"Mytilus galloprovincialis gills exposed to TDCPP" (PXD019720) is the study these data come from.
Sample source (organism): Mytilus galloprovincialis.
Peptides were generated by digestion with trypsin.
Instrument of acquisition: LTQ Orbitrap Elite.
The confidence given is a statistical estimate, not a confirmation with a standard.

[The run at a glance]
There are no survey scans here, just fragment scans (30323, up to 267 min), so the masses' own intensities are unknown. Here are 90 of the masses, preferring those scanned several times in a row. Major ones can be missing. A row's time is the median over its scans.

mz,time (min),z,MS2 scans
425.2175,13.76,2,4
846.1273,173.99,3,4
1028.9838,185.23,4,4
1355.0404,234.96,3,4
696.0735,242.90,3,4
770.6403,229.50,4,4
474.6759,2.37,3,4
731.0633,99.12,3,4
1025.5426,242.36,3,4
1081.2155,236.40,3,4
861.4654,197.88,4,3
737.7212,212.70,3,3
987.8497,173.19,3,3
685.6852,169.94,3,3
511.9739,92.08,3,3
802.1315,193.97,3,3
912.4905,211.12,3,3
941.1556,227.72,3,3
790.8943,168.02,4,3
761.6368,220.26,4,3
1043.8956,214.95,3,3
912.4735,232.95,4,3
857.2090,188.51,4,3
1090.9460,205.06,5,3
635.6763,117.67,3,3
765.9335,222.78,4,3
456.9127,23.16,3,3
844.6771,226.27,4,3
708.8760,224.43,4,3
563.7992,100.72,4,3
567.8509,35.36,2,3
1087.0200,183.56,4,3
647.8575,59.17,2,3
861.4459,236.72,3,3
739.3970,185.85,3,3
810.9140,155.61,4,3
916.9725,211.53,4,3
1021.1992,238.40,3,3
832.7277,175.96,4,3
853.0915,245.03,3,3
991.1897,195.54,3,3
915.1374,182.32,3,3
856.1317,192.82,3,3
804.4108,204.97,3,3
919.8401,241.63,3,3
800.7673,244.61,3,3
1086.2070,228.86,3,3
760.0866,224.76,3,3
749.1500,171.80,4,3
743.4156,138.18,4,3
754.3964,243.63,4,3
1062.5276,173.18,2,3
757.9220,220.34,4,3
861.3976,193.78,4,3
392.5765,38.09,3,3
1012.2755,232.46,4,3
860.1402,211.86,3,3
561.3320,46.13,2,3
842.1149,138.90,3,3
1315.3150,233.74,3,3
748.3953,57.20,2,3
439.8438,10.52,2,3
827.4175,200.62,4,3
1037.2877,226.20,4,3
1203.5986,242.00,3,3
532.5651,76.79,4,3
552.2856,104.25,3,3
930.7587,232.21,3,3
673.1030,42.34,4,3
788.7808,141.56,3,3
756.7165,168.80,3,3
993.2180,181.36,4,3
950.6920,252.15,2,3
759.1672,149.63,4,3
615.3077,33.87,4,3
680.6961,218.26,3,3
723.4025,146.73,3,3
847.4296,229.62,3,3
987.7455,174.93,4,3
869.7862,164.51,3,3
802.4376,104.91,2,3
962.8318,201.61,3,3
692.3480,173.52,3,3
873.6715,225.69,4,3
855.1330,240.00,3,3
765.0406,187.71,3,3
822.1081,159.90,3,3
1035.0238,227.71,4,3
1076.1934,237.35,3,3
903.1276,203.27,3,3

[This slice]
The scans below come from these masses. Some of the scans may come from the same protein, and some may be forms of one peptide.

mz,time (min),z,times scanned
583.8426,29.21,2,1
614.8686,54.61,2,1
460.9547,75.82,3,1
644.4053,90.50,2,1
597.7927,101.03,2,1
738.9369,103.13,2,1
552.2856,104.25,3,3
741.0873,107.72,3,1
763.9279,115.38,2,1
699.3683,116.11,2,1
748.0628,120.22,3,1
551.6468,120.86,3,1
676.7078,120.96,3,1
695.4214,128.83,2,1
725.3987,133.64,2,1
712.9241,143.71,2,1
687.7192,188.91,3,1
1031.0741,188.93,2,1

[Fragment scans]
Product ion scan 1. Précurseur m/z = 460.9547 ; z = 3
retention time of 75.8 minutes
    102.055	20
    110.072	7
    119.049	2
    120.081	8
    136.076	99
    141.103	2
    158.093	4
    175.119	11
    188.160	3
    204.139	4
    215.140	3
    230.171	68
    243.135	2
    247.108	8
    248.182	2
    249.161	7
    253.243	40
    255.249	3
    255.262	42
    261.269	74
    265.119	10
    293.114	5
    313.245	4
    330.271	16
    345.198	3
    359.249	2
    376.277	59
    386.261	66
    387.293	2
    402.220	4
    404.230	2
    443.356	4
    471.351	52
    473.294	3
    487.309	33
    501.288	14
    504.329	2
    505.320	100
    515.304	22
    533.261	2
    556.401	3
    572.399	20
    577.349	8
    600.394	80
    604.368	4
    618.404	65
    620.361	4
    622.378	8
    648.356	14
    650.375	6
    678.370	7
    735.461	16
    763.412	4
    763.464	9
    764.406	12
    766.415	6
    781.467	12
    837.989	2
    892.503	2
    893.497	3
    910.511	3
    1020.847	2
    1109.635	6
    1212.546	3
Interpretation: LK(tmt)EYIEK(tmt)
Est. probability: 98%
Peaks accounted for:
mz,ion
376.277,y1
505.320,y2
618.404,y3
781.467,y4
910.511,y5
471.351,b2
600.394,b3
763.464,b4
359.249,y1-NH3
487.309,y2-H2O
892.503,y5-H2O
443.356,a2
572.399,a3
735.461,a4
215.140,int IE-CO
243.135,int IE
265.119,int EY-CO
293.114,int EY
650.375,int K(tmt)EY
102.055,imm(E)
136.076,imm(Y)
230.171,intact tag

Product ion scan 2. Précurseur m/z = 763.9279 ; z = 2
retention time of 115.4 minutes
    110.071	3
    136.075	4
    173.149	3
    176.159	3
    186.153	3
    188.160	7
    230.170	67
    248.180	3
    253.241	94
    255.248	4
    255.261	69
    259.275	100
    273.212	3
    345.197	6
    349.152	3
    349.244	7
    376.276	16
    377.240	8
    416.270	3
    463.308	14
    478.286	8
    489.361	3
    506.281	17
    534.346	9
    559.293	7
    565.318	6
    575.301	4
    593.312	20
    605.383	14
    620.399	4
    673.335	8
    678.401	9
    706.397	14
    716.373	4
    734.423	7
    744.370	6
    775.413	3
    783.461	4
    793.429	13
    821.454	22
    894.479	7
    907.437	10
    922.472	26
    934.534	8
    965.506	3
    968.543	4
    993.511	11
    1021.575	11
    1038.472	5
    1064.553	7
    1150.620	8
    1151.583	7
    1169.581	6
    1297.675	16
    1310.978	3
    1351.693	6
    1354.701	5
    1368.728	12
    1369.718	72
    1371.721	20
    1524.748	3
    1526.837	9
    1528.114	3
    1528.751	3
Interpretation: (tmt)-FESISEAASK(tmt)
Est. probability: 99%
Peaks accounted for:
mz,ion
376.276,y1
463.308,y2
534.346,y3
605.383,y4
734.423,y5
821.454,y6
934.534,y7
1021.575,y8
1150.620,y9
377.240,b1
506.281,b2
593.312,b3
706.397,b4
793.429,b5
922.472,b6
993.511,b7
1064.553,b8
1151.583,b9
575.301,b3-H2O
775.413,b5-H2O
349.244,a1
478.286,a2
565.318,a3
678.401,a4
894.479,a6
230.170,intact tag

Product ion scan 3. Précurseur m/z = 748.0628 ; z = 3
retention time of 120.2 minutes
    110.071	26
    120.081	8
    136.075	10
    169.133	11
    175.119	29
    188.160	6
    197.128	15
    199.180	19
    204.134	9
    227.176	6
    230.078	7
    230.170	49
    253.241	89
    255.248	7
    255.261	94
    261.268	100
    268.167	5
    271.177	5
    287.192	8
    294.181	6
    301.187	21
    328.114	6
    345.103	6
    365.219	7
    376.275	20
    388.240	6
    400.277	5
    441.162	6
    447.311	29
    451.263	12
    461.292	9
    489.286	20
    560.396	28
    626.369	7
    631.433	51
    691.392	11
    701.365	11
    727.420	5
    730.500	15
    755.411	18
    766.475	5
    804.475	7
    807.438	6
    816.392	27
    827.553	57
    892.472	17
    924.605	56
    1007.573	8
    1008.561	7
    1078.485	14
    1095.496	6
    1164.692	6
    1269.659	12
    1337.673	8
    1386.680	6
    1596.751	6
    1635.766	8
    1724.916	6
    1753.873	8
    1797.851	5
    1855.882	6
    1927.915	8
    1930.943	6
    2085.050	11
Interpretation: (tmt)-GTTPDDFDK(tmt)QVEYLR
Est. probability: 99%
Peaks accounted for:
mz,ion
175.119,y1
451.263,y3
807.438,y6
1164.692,y7
287.192,b1
388.240,b2
489.286,b3
701.365,b5
816.392,b6
1078.485,b8
271.177,y2-NH3
461.292,a3
120.081,imm(F)
136.075,imm(Y)
230.170,intact tag

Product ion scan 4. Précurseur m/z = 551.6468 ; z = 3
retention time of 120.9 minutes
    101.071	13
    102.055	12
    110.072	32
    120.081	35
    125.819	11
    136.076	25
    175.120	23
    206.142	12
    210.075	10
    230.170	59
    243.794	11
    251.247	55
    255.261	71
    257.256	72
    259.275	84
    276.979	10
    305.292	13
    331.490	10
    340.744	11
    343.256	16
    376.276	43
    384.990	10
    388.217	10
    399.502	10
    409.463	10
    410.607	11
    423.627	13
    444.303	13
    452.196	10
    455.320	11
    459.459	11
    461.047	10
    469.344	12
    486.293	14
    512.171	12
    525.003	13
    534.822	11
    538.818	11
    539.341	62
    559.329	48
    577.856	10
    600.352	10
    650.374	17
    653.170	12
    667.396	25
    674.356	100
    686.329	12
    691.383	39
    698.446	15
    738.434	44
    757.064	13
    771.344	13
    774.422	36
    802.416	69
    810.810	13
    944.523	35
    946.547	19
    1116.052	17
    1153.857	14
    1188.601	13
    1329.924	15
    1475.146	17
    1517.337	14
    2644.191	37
Interpretation: (tmt)-LTDDQIAQYK(tmt)
Est. probability: 99%
Peaks accounted for:
mz,ion
376.276,y1
539.341,y2
667.396,y3
738.434,y4
343.256,b1
444.303,b2
559.329,b3
674.356,b4
802.416,b5
650.374,y3-NH3
774.422,a5
101.071,imm(Q)
136.076,imm(Y)
230.170,intact tag

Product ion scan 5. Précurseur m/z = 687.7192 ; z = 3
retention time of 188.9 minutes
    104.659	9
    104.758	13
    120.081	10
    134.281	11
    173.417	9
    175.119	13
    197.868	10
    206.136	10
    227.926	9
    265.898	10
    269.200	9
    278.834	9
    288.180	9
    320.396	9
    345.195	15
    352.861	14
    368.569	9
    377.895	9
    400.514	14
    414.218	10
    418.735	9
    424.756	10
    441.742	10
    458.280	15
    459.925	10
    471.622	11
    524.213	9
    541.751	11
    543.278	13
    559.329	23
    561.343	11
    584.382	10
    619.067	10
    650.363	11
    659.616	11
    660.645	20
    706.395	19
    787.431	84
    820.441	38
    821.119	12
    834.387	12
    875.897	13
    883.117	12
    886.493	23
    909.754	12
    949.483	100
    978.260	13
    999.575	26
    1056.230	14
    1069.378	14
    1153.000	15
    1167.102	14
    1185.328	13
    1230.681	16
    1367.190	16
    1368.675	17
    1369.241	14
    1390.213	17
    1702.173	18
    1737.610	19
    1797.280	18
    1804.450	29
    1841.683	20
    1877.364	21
Interpretation: (tmt)-DITFNEIIVPTVDTVR
Est. probability: 99%
Peaks accounted for:
mz,ion
175.119,y1
787.431,y7
886.493,y8
999.575,y9
345.195,b1
458.280,b2
559.329,b3
706.395,b4
820.441,b5
949.483,b6
120.081,imm(F)

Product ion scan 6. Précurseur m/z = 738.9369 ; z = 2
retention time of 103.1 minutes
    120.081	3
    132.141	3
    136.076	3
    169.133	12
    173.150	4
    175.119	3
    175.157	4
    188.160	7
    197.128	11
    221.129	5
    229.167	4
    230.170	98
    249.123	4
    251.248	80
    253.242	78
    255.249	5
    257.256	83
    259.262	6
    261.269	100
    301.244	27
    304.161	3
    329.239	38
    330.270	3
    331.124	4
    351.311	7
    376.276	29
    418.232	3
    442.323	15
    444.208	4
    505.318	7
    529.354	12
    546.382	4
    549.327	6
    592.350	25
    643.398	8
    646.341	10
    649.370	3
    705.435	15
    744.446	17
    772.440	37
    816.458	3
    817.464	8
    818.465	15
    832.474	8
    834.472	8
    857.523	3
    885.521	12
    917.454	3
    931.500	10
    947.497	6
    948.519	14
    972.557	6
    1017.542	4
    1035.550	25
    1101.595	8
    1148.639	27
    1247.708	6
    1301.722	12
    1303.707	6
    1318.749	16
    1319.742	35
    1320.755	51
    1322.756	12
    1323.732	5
Interpretation: (tmt)-VLSNEISEK(tmt)
Est. probability: 99%
Peaks accounted for:
mz,ion
376.276,y1
505.318,y2
592.350,y3
705.435,y4
834.472,y5
948.519,y6
1035.550,y7
1148.639,y8
329.239,b1
442.323,b2
529.354,b3
643.398,b4
772.440,b5
885.521,b6
972.557,b7
1101.595,b8
931.500,y6-NH3
1017.542,y7-H2O
301.244,a1
744.446,a5
857.523,a6
331.124,int SNE
444.208,int LSNE
230.170,intact tag

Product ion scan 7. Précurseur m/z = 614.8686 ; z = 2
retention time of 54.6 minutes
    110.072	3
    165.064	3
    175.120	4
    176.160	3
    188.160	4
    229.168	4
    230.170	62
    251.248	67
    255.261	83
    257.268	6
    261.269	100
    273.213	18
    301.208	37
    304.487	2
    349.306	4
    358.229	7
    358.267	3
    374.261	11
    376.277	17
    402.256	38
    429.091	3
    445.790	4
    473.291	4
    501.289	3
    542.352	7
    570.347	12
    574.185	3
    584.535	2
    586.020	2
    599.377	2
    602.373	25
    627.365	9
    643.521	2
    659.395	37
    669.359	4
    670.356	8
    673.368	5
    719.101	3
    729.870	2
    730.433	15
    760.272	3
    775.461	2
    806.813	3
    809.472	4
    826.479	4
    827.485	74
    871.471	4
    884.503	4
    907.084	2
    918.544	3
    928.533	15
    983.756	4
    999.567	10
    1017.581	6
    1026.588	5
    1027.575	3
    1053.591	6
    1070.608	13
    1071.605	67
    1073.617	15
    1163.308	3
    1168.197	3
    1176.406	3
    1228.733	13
Interpretation: (tmt)-ATPAGPEK(tmt)
Est. probability: 99%
Peaks accounted for:
mz,ion
376.277,y1
602.373,y3
659.395,y4
730.433,y5
827.485,y6
928.533,y7
301.208,b1
402.256,b2
570.347,b4
627.365,b5
358.267,y1-H2O
809.472,y6-H2O
273.213,a1
374.261,a2
542.352,a4
599.377,a5
1228.733,prec
230.170,intact tag

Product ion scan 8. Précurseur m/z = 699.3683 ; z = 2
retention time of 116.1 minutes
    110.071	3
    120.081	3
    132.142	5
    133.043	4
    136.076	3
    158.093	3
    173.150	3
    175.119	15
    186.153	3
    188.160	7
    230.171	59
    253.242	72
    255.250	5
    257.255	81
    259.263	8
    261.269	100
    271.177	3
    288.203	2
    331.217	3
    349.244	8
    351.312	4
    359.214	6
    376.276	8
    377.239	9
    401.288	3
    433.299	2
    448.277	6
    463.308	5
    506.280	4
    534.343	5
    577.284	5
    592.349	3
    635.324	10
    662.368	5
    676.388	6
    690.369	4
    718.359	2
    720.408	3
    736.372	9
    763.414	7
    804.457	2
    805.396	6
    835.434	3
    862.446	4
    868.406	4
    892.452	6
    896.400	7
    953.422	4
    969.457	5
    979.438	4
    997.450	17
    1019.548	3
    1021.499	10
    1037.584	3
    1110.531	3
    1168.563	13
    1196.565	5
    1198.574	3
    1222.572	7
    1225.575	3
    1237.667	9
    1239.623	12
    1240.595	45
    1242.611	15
Interpretation: (tmt)-FEETC(cam)TLIR
Est. probability: 99%
Peaks accounted for:
mz,ion
175.119,y1
288.203,y2
401.288,y3
662.368,y5
763.414,y6
892.452,y7
1021.499,y8
377.239,b1
506.280,b2
635.324,b3
736.372,b4
896.400,b5
997.450,b6
1110.531,b7
158.093,y1-NH3
271.177,y2-NH3
718.359,b4-H2O
979.438,b6-H2O
349.244,a1
868.406,a5
969.457,a6
690.369,prec-H2O^2
120.081,imm(F)
133.043,imm(C(cam))
230.171,intact tag
Further peaks fit a co-eluting peptide: (tmt)-FAIDADTGK(tmt), charge 2, m/z 698.40; its peaks: y1 376.276, y2 433.299, b2 448.277, y3 534.343, b4 676.388, y5 720.408, y6 835.434, b6 862.446

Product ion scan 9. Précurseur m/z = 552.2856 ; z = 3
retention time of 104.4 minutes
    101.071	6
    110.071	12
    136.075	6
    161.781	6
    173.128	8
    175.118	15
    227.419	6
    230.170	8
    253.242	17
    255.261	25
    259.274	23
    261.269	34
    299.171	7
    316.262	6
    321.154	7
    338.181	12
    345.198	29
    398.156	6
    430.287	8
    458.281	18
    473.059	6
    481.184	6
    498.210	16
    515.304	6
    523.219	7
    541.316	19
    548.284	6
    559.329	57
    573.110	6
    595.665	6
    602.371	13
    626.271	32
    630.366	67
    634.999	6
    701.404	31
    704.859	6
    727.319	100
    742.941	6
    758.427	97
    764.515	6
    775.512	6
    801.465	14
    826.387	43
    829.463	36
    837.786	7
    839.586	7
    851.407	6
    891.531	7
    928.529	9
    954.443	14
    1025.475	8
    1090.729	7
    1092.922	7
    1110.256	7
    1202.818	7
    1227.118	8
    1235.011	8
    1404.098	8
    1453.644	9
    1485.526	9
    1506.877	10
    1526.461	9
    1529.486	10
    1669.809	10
Interpretation: (tmt)-DLTAAGAVTQC(cam)YR
Est. probability: 99%
Peaks accounted for:
mz,ion
175.118,y1
338.181,y2
498.210,y3
626.271,y4
727.319,y5
826.387,y6
954.443,y8
1025.475,y9
345.198,b1
458.281,b2
559.329,b3
630.366,b4
701.404,b5
758.427,b6
829.463,b7
928.529,b8
321.154,y2-NH3
481.184,y3-NH3
541.316,b3-H2O
430.287,a2
602.371,a4
801.465,a7
299.171,int AGAV
101.071,imm(Q)
136.075,imm(Y)
230.170,intact tag

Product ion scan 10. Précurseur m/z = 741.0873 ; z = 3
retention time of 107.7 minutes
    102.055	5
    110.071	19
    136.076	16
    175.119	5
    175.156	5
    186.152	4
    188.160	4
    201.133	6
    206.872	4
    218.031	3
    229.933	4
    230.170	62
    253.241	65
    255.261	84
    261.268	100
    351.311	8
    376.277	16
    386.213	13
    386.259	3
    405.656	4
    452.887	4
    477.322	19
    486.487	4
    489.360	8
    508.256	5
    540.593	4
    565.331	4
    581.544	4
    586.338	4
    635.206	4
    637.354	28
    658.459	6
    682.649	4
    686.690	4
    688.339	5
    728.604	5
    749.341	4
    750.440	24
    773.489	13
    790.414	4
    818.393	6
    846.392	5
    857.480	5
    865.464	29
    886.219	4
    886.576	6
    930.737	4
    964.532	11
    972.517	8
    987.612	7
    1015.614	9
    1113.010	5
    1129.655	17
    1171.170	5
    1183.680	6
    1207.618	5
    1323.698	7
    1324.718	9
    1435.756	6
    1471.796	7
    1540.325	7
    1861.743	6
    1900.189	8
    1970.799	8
Interpretation: (tmt)-K(tmt)ADLENQVDLC(cam)TK(tmt)
Est. probability: 99%
Peaks accounted for:
mz,ion
376.277,y1
477.322,y2
637.354,y3
750.440,y4
865.464,y5
964.532,y6
658.459,b2
773.489,b3
886.576,b4
1015.614,b5
1129.655,b6
565.331,b6^2
1471.796,b9
102.055,imm(E)
230.170,intact tag

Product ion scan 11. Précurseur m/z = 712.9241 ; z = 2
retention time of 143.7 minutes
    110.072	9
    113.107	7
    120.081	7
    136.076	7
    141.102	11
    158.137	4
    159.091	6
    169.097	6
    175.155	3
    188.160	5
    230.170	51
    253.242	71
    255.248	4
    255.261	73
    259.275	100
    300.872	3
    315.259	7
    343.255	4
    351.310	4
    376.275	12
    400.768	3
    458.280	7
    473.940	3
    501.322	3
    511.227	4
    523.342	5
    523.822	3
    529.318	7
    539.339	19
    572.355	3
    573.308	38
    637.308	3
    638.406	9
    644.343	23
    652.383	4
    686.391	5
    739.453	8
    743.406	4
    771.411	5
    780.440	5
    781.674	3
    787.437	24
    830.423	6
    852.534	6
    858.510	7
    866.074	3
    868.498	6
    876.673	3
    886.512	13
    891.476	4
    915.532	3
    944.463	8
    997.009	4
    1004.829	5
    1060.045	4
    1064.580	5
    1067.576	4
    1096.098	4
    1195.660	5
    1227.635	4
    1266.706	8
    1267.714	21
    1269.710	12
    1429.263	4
Interpretation: (tmt)-LDDLTVYK(tmt)
Est. probability: 99%
Peaks accounted for:
mz,ion
376.275,y1
539.339,y2
638.406,y3
739.453,y4
852.534,y5
343.255,b1
458.280,b2
573.308,b3
686.391,b4
787.437,b5
886.512,b6
1064.580,y7-H2O
868.498,b6-H2O
315.259,a1
858.510,a6
136.076,imm(Y)
230.170,intact tag

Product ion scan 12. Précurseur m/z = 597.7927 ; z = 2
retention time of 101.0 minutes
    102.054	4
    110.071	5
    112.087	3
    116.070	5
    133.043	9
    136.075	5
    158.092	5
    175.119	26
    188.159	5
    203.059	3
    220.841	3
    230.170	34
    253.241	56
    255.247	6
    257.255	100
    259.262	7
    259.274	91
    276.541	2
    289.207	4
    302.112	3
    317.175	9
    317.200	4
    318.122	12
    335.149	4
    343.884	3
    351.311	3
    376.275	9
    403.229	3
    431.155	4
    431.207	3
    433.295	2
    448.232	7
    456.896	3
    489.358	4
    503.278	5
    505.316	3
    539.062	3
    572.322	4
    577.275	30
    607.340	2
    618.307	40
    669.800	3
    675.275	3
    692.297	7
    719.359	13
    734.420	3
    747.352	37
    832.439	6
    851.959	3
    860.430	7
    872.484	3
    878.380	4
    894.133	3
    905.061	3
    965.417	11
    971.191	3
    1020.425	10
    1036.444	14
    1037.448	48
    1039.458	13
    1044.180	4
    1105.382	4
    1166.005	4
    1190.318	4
Interpretation: (tmt)-SWDELC(cam)R
Est. probability: 50%
Other candidates: (tmt)-SWDEIC(cam)R [50%]
I/L variants: identical fragment masses.
Peaks accounted for (first sequence):
mz,ion
175.119,y1
335.149,y2
448.232,y3
577.275,y4
692.297,y5
878.380,y6
317.200,b1
503.278,b2
618.307,b3
747.352,b4
860.430,b5
158.092,y1-NH3
318.122,y2-NH3
431.207,y3-NH3
675.275,y5-NH3
289.207,a1
719.359,a4
832.439,a5
431.155,int WDE
102.054,imm(E)
112.087,imm(R-NH3)
133.043,imm(C(cam))
230.170,intact tag

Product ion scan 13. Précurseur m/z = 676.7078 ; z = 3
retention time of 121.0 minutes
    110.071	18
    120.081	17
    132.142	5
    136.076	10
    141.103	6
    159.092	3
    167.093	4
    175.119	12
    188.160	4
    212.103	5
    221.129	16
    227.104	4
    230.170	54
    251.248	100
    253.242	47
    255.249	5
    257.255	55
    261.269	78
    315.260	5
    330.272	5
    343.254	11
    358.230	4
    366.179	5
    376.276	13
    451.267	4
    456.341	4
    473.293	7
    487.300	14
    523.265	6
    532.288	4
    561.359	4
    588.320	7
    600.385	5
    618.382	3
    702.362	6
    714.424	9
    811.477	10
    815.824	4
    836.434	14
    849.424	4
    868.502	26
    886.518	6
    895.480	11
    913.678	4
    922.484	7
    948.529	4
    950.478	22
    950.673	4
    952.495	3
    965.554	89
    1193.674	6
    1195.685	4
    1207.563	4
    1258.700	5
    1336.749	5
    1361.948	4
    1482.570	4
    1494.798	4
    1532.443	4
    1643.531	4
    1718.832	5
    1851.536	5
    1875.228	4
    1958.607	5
Interpretation: TFDK(tmt)DNIPGPNIAQIR
Est. probability: 99%
Peaks accounted for:
mz,ion
175.119,y1
487.300,y4
600.385,y5
714.424,y6
811.477,y7
868.502,y8
965.554,y9
836.434,b5
950.478,b6
532.288,b7^2
948.529,y9-NH3
221.129,a2
922.484,a6
366.179,int PGPN
588.320,int DK(tmt)D
702.362,int DK(tmt)DN
120.081,imm(F)
230.170,intact tag

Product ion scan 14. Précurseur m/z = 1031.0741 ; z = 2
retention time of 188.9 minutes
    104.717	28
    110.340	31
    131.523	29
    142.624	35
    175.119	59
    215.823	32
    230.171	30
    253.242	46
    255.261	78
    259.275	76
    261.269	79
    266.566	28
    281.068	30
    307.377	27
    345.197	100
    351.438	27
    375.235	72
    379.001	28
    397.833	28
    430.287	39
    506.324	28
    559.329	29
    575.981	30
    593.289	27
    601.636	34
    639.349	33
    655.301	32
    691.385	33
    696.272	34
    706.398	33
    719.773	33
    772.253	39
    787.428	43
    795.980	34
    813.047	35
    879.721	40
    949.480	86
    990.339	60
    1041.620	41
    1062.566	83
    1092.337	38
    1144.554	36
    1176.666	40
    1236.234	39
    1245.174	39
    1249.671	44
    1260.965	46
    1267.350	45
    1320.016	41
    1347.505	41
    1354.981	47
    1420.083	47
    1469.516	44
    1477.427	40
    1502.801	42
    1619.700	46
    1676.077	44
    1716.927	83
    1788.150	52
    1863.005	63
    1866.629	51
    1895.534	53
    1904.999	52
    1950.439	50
Same neutral mass as scan 5, at another charge and at about the same time. The peaks in common include that scan's b1, b3, b4, b6, y1 and y7.
Interpretation: (tmt)-DITFNEIIVPTVDTVR
Est. probability: 99%
Peaks accounted for:
mz,ion
175.119,y1
375.235,y3
787.428,y7
345.197,b1
559.329,b3
706.398,b4
949.480,b6
1062.566,b7
430.287,a2
230.171,intact tag

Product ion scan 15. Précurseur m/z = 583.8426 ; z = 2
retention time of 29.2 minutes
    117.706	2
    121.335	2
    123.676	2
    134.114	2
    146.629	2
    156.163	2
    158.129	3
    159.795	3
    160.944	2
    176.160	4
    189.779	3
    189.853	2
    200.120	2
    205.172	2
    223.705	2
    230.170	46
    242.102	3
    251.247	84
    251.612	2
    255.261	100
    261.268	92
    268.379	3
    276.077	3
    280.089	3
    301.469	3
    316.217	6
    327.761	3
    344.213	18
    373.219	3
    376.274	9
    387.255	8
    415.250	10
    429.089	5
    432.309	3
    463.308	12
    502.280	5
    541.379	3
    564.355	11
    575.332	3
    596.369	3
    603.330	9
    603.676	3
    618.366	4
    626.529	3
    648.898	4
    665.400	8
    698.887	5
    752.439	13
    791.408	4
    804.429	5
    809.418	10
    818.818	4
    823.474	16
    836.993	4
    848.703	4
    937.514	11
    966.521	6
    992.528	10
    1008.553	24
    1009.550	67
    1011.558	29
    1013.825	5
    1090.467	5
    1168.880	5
Interpretation: (tmt)-NASTTSK(tmt)
Est. probability: 99%
Peaks accounted for:
mz,ion
376.274,y1
463.308,y2
564.355,y3
665.400,y4
752.439,y5
823.474,y6
344.213,b1
415.250,b2
502.280,b3
603.330,b4
791.408,b6
316.217,a1
387.255,a2
575.332,prec-NH3^2
230.170,intact tag

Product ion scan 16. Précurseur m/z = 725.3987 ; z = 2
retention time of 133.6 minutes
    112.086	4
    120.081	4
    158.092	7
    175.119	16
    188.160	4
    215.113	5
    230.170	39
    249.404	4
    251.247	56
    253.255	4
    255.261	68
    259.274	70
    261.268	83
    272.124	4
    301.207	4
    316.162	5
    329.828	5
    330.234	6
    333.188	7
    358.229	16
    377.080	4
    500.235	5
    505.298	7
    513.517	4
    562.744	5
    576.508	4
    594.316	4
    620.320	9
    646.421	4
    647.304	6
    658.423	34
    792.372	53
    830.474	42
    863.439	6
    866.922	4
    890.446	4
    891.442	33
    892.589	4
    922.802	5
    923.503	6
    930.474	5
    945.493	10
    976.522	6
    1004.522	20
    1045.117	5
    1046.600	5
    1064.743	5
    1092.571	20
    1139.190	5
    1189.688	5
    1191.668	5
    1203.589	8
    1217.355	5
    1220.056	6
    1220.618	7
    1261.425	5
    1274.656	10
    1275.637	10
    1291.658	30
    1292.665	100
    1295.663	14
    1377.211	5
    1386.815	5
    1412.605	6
Interpretation: (tmt)-QFDGDVLLTGR
Est. probability: 65%
Other candidates: (tmt)-QFDGDVILTGR [35%]
I/L variants: identical fragment masses.
Peaks accounted for (first sequence):
mz,ion
175.119,y1
333.188,y3
658.423,y6
830.474,y8
945.493,y9
1092.571,y10
358.229,b1
505.298,b2
620.320,b3
792.372,b5
891.442,b6
1004.522,b7
158.092,y1-NH3
215.113,y2-NH3
316.162,y3-NH3
330.234,a1
272.124,int GDV
112.086,imm(R-NH3)
120.081,imm(F)
230.170,intact tag

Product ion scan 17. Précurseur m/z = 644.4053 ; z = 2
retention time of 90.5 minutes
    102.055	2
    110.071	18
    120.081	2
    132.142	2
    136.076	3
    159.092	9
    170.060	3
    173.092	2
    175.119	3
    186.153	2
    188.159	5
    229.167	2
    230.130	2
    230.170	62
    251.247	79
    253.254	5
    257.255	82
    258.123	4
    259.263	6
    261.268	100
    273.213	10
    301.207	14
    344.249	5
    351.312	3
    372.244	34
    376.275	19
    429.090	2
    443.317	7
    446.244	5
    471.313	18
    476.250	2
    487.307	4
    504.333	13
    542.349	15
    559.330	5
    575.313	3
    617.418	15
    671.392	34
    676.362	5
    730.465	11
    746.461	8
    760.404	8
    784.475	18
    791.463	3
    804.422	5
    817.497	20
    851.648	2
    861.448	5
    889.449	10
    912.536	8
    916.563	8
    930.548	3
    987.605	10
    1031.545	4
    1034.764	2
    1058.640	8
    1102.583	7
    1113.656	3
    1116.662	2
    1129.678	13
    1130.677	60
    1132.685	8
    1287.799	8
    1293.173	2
Interpretation: (tmt)-AAVAELQK(tmt)
Est. probability: 99%
Peaks accounted for:
mz,ion
376.275,y1
504.333,y2
617.418,y3
746.461,y4
817.497,y5
916.563,y6
987.605,y7
301.207,b1
372.244,b2
471.313,b3
542.349,b4
671.392,b5
784.475,b6
912.536,b7
487.307,y2-NH3
273.213,a1
344.249,a2
443.317,a3
1287.799,prec
102.055,imm(E)
230.170,intact tag

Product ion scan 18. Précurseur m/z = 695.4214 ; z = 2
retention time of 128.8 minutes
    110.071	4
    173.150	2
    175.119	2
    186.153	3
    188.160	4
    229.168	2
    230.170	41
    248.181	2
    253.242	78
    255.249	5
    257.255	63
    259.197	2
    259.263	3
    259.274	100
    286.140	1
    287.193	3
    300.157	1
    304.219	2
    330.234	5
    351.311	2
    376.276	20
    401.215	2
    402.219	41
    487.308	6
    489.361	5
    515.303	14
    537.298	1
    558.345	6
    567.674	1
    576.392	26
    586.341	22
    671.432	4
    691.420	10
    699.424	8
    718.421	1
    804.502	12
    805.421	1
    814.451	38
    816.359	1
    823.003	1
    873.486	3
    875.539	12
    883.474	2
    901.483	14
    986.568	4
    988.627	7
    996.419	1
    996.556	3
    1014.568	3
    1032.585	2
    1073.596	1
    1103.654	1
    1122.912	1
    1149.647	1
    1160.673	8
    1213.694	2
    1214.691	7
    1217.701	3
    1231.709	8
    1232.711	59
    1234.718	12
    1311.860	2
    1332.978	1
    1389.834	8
Interpretation: (tmt)-GDIALDSLK(tmt)
Est. probability: 99%
Peaks accounted for:
mz,ion
376.276,y1
489.361,y2
576.392,y3
691.420,y4
804.502,y5
875.539,y6
988.627,y7
1103.654,y8
287.193,b1
402.219,b2
515.303,b3
586.341,b4
699.424,b5
814.451,b6
901.483,b7
1014.568,b8
883.474,b7-H2O
996.556,b8-H2O
259.197,a1
487.308,a3
558.345,a4
671.432,a5
873.486,a7
986.568,a8
1389.834,prec
300.157,int DIA
230.170,intact tag

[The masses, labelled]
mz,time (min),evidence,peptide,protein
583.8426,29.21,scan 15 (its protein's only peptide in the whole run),(tmt)-NASTTSK(tmt),Cytosolic fatty-acid binding proteins domain-containing protein (A0A8B6HHV6) (rests on one peptide)
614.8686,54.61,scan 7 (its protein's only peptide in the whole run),(tmt)-ATPAGPEK(tmt),Hydrocephalus-inducing protein (A0A8B6GDL3) (rests on one peptide)
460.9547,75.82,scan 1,LK(tmt)EYIEK(tmt),"Dynein heavy chain, axonemal (A0A8B6BVQ6)"
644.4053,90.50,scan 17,(tmt)-AAVAELQK(tmt),carbonyl reductase (NADPH) (A0A8B6FN73)
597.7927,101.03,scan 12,(tmt)-SWDELC(cam)R (I or L uncertain),"Dynein heavy chain, axonemal (A0A8B6BVQ6)"
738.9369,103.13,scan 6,(tmt)-VLSNEISEK(tmt),"Dynein heavy chain, axonemal (A0A8B6BVQ6)"
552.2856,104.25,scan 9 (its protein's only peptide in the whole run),(tmt)-DLTAAGAVTQC(cam)YR,60S ribosomal protein L18a (A0A8B6F3Z0) (rests on one peptide)
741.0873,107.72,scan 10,(tmt)-K(tmt)ADLENQVDLC(cam)TK(tmt),"Dynein heavy chain, axonemal (A0A8B6BVQ6)"
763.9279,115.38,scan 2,(tmt)-FESISEAASK(tmt),"Dynein heavy chain, axonemal (A0A8B6BVQ6)"
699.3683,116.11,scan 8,(tmt)-FEETC(cam)TLIR,Adenylate/nucleoside-diphosphate kinase (A0A8B6FU46)
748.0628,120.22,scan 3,(tmt)-GTTPDDFDK(tmt)QVEYLR,Sulfhydryl light chain (A0A8B6H183)
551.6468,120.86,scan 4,(tmt)-LTDDQIAQYK(tmt),Sulfhydryl light chain (A0A8B6H183)
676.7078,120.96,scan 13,TFDK(tmt)DNIPGPNIAQIR,"Dynein heavy chain, axonemal (A0A8B6BVQ6)"
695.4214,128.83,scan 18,(tmt)-GDIALDSLK(tmt),Uncharacterized protein (A0A8B6DHB0)
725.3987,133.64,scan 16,(tmt)-QFDGDVLLTGR (I or L uncertain),carbonyl reductase (NADPH) (A0A8B6FN73)
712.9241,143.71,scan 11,(tmt)-LDDLTVYK(tmt),"Dynein heavy chain, axonemal (A0A8B6BVQ6)"
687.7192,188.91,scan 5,(tmt)-DITFNEIIVPTVDTVR,"Dynein heavy chain, axonemal (A0A8B6BVQ6)"
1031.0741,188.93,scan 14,(tmt)-DITFNEIIVPTVDTVR,"Dynein heavy chain, axonemal (A0A8B6BVQ6)"

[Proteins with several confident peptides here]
- Scans 1, 2, 5, 6, 10, 11, 12, 13 and 14: 8 peptides of Dynein heavy chain, axonemal (MGAL_10B002920, A0A8B6BVQ6). These scans cover residues 599-605, 879-888, 1933-1948, 2745-2760, 2850-2862, 3137-3145 and 3238-3252 of its 3340 residues.
- Scans 3 and 4: 2 peptides of Sulfhydryl light chain (MGAL_10B058084, A0A8B6H183). These scans cover residues 10-24 and 29-38 of its 190 residues.
- Scans 16 and 17: 2 peptides of carbonyl reductase (NADPH) (MGAL_10B091038, A0A8B6FN73). These scans cover residues 26-36 and 43-50 of its 275 residues.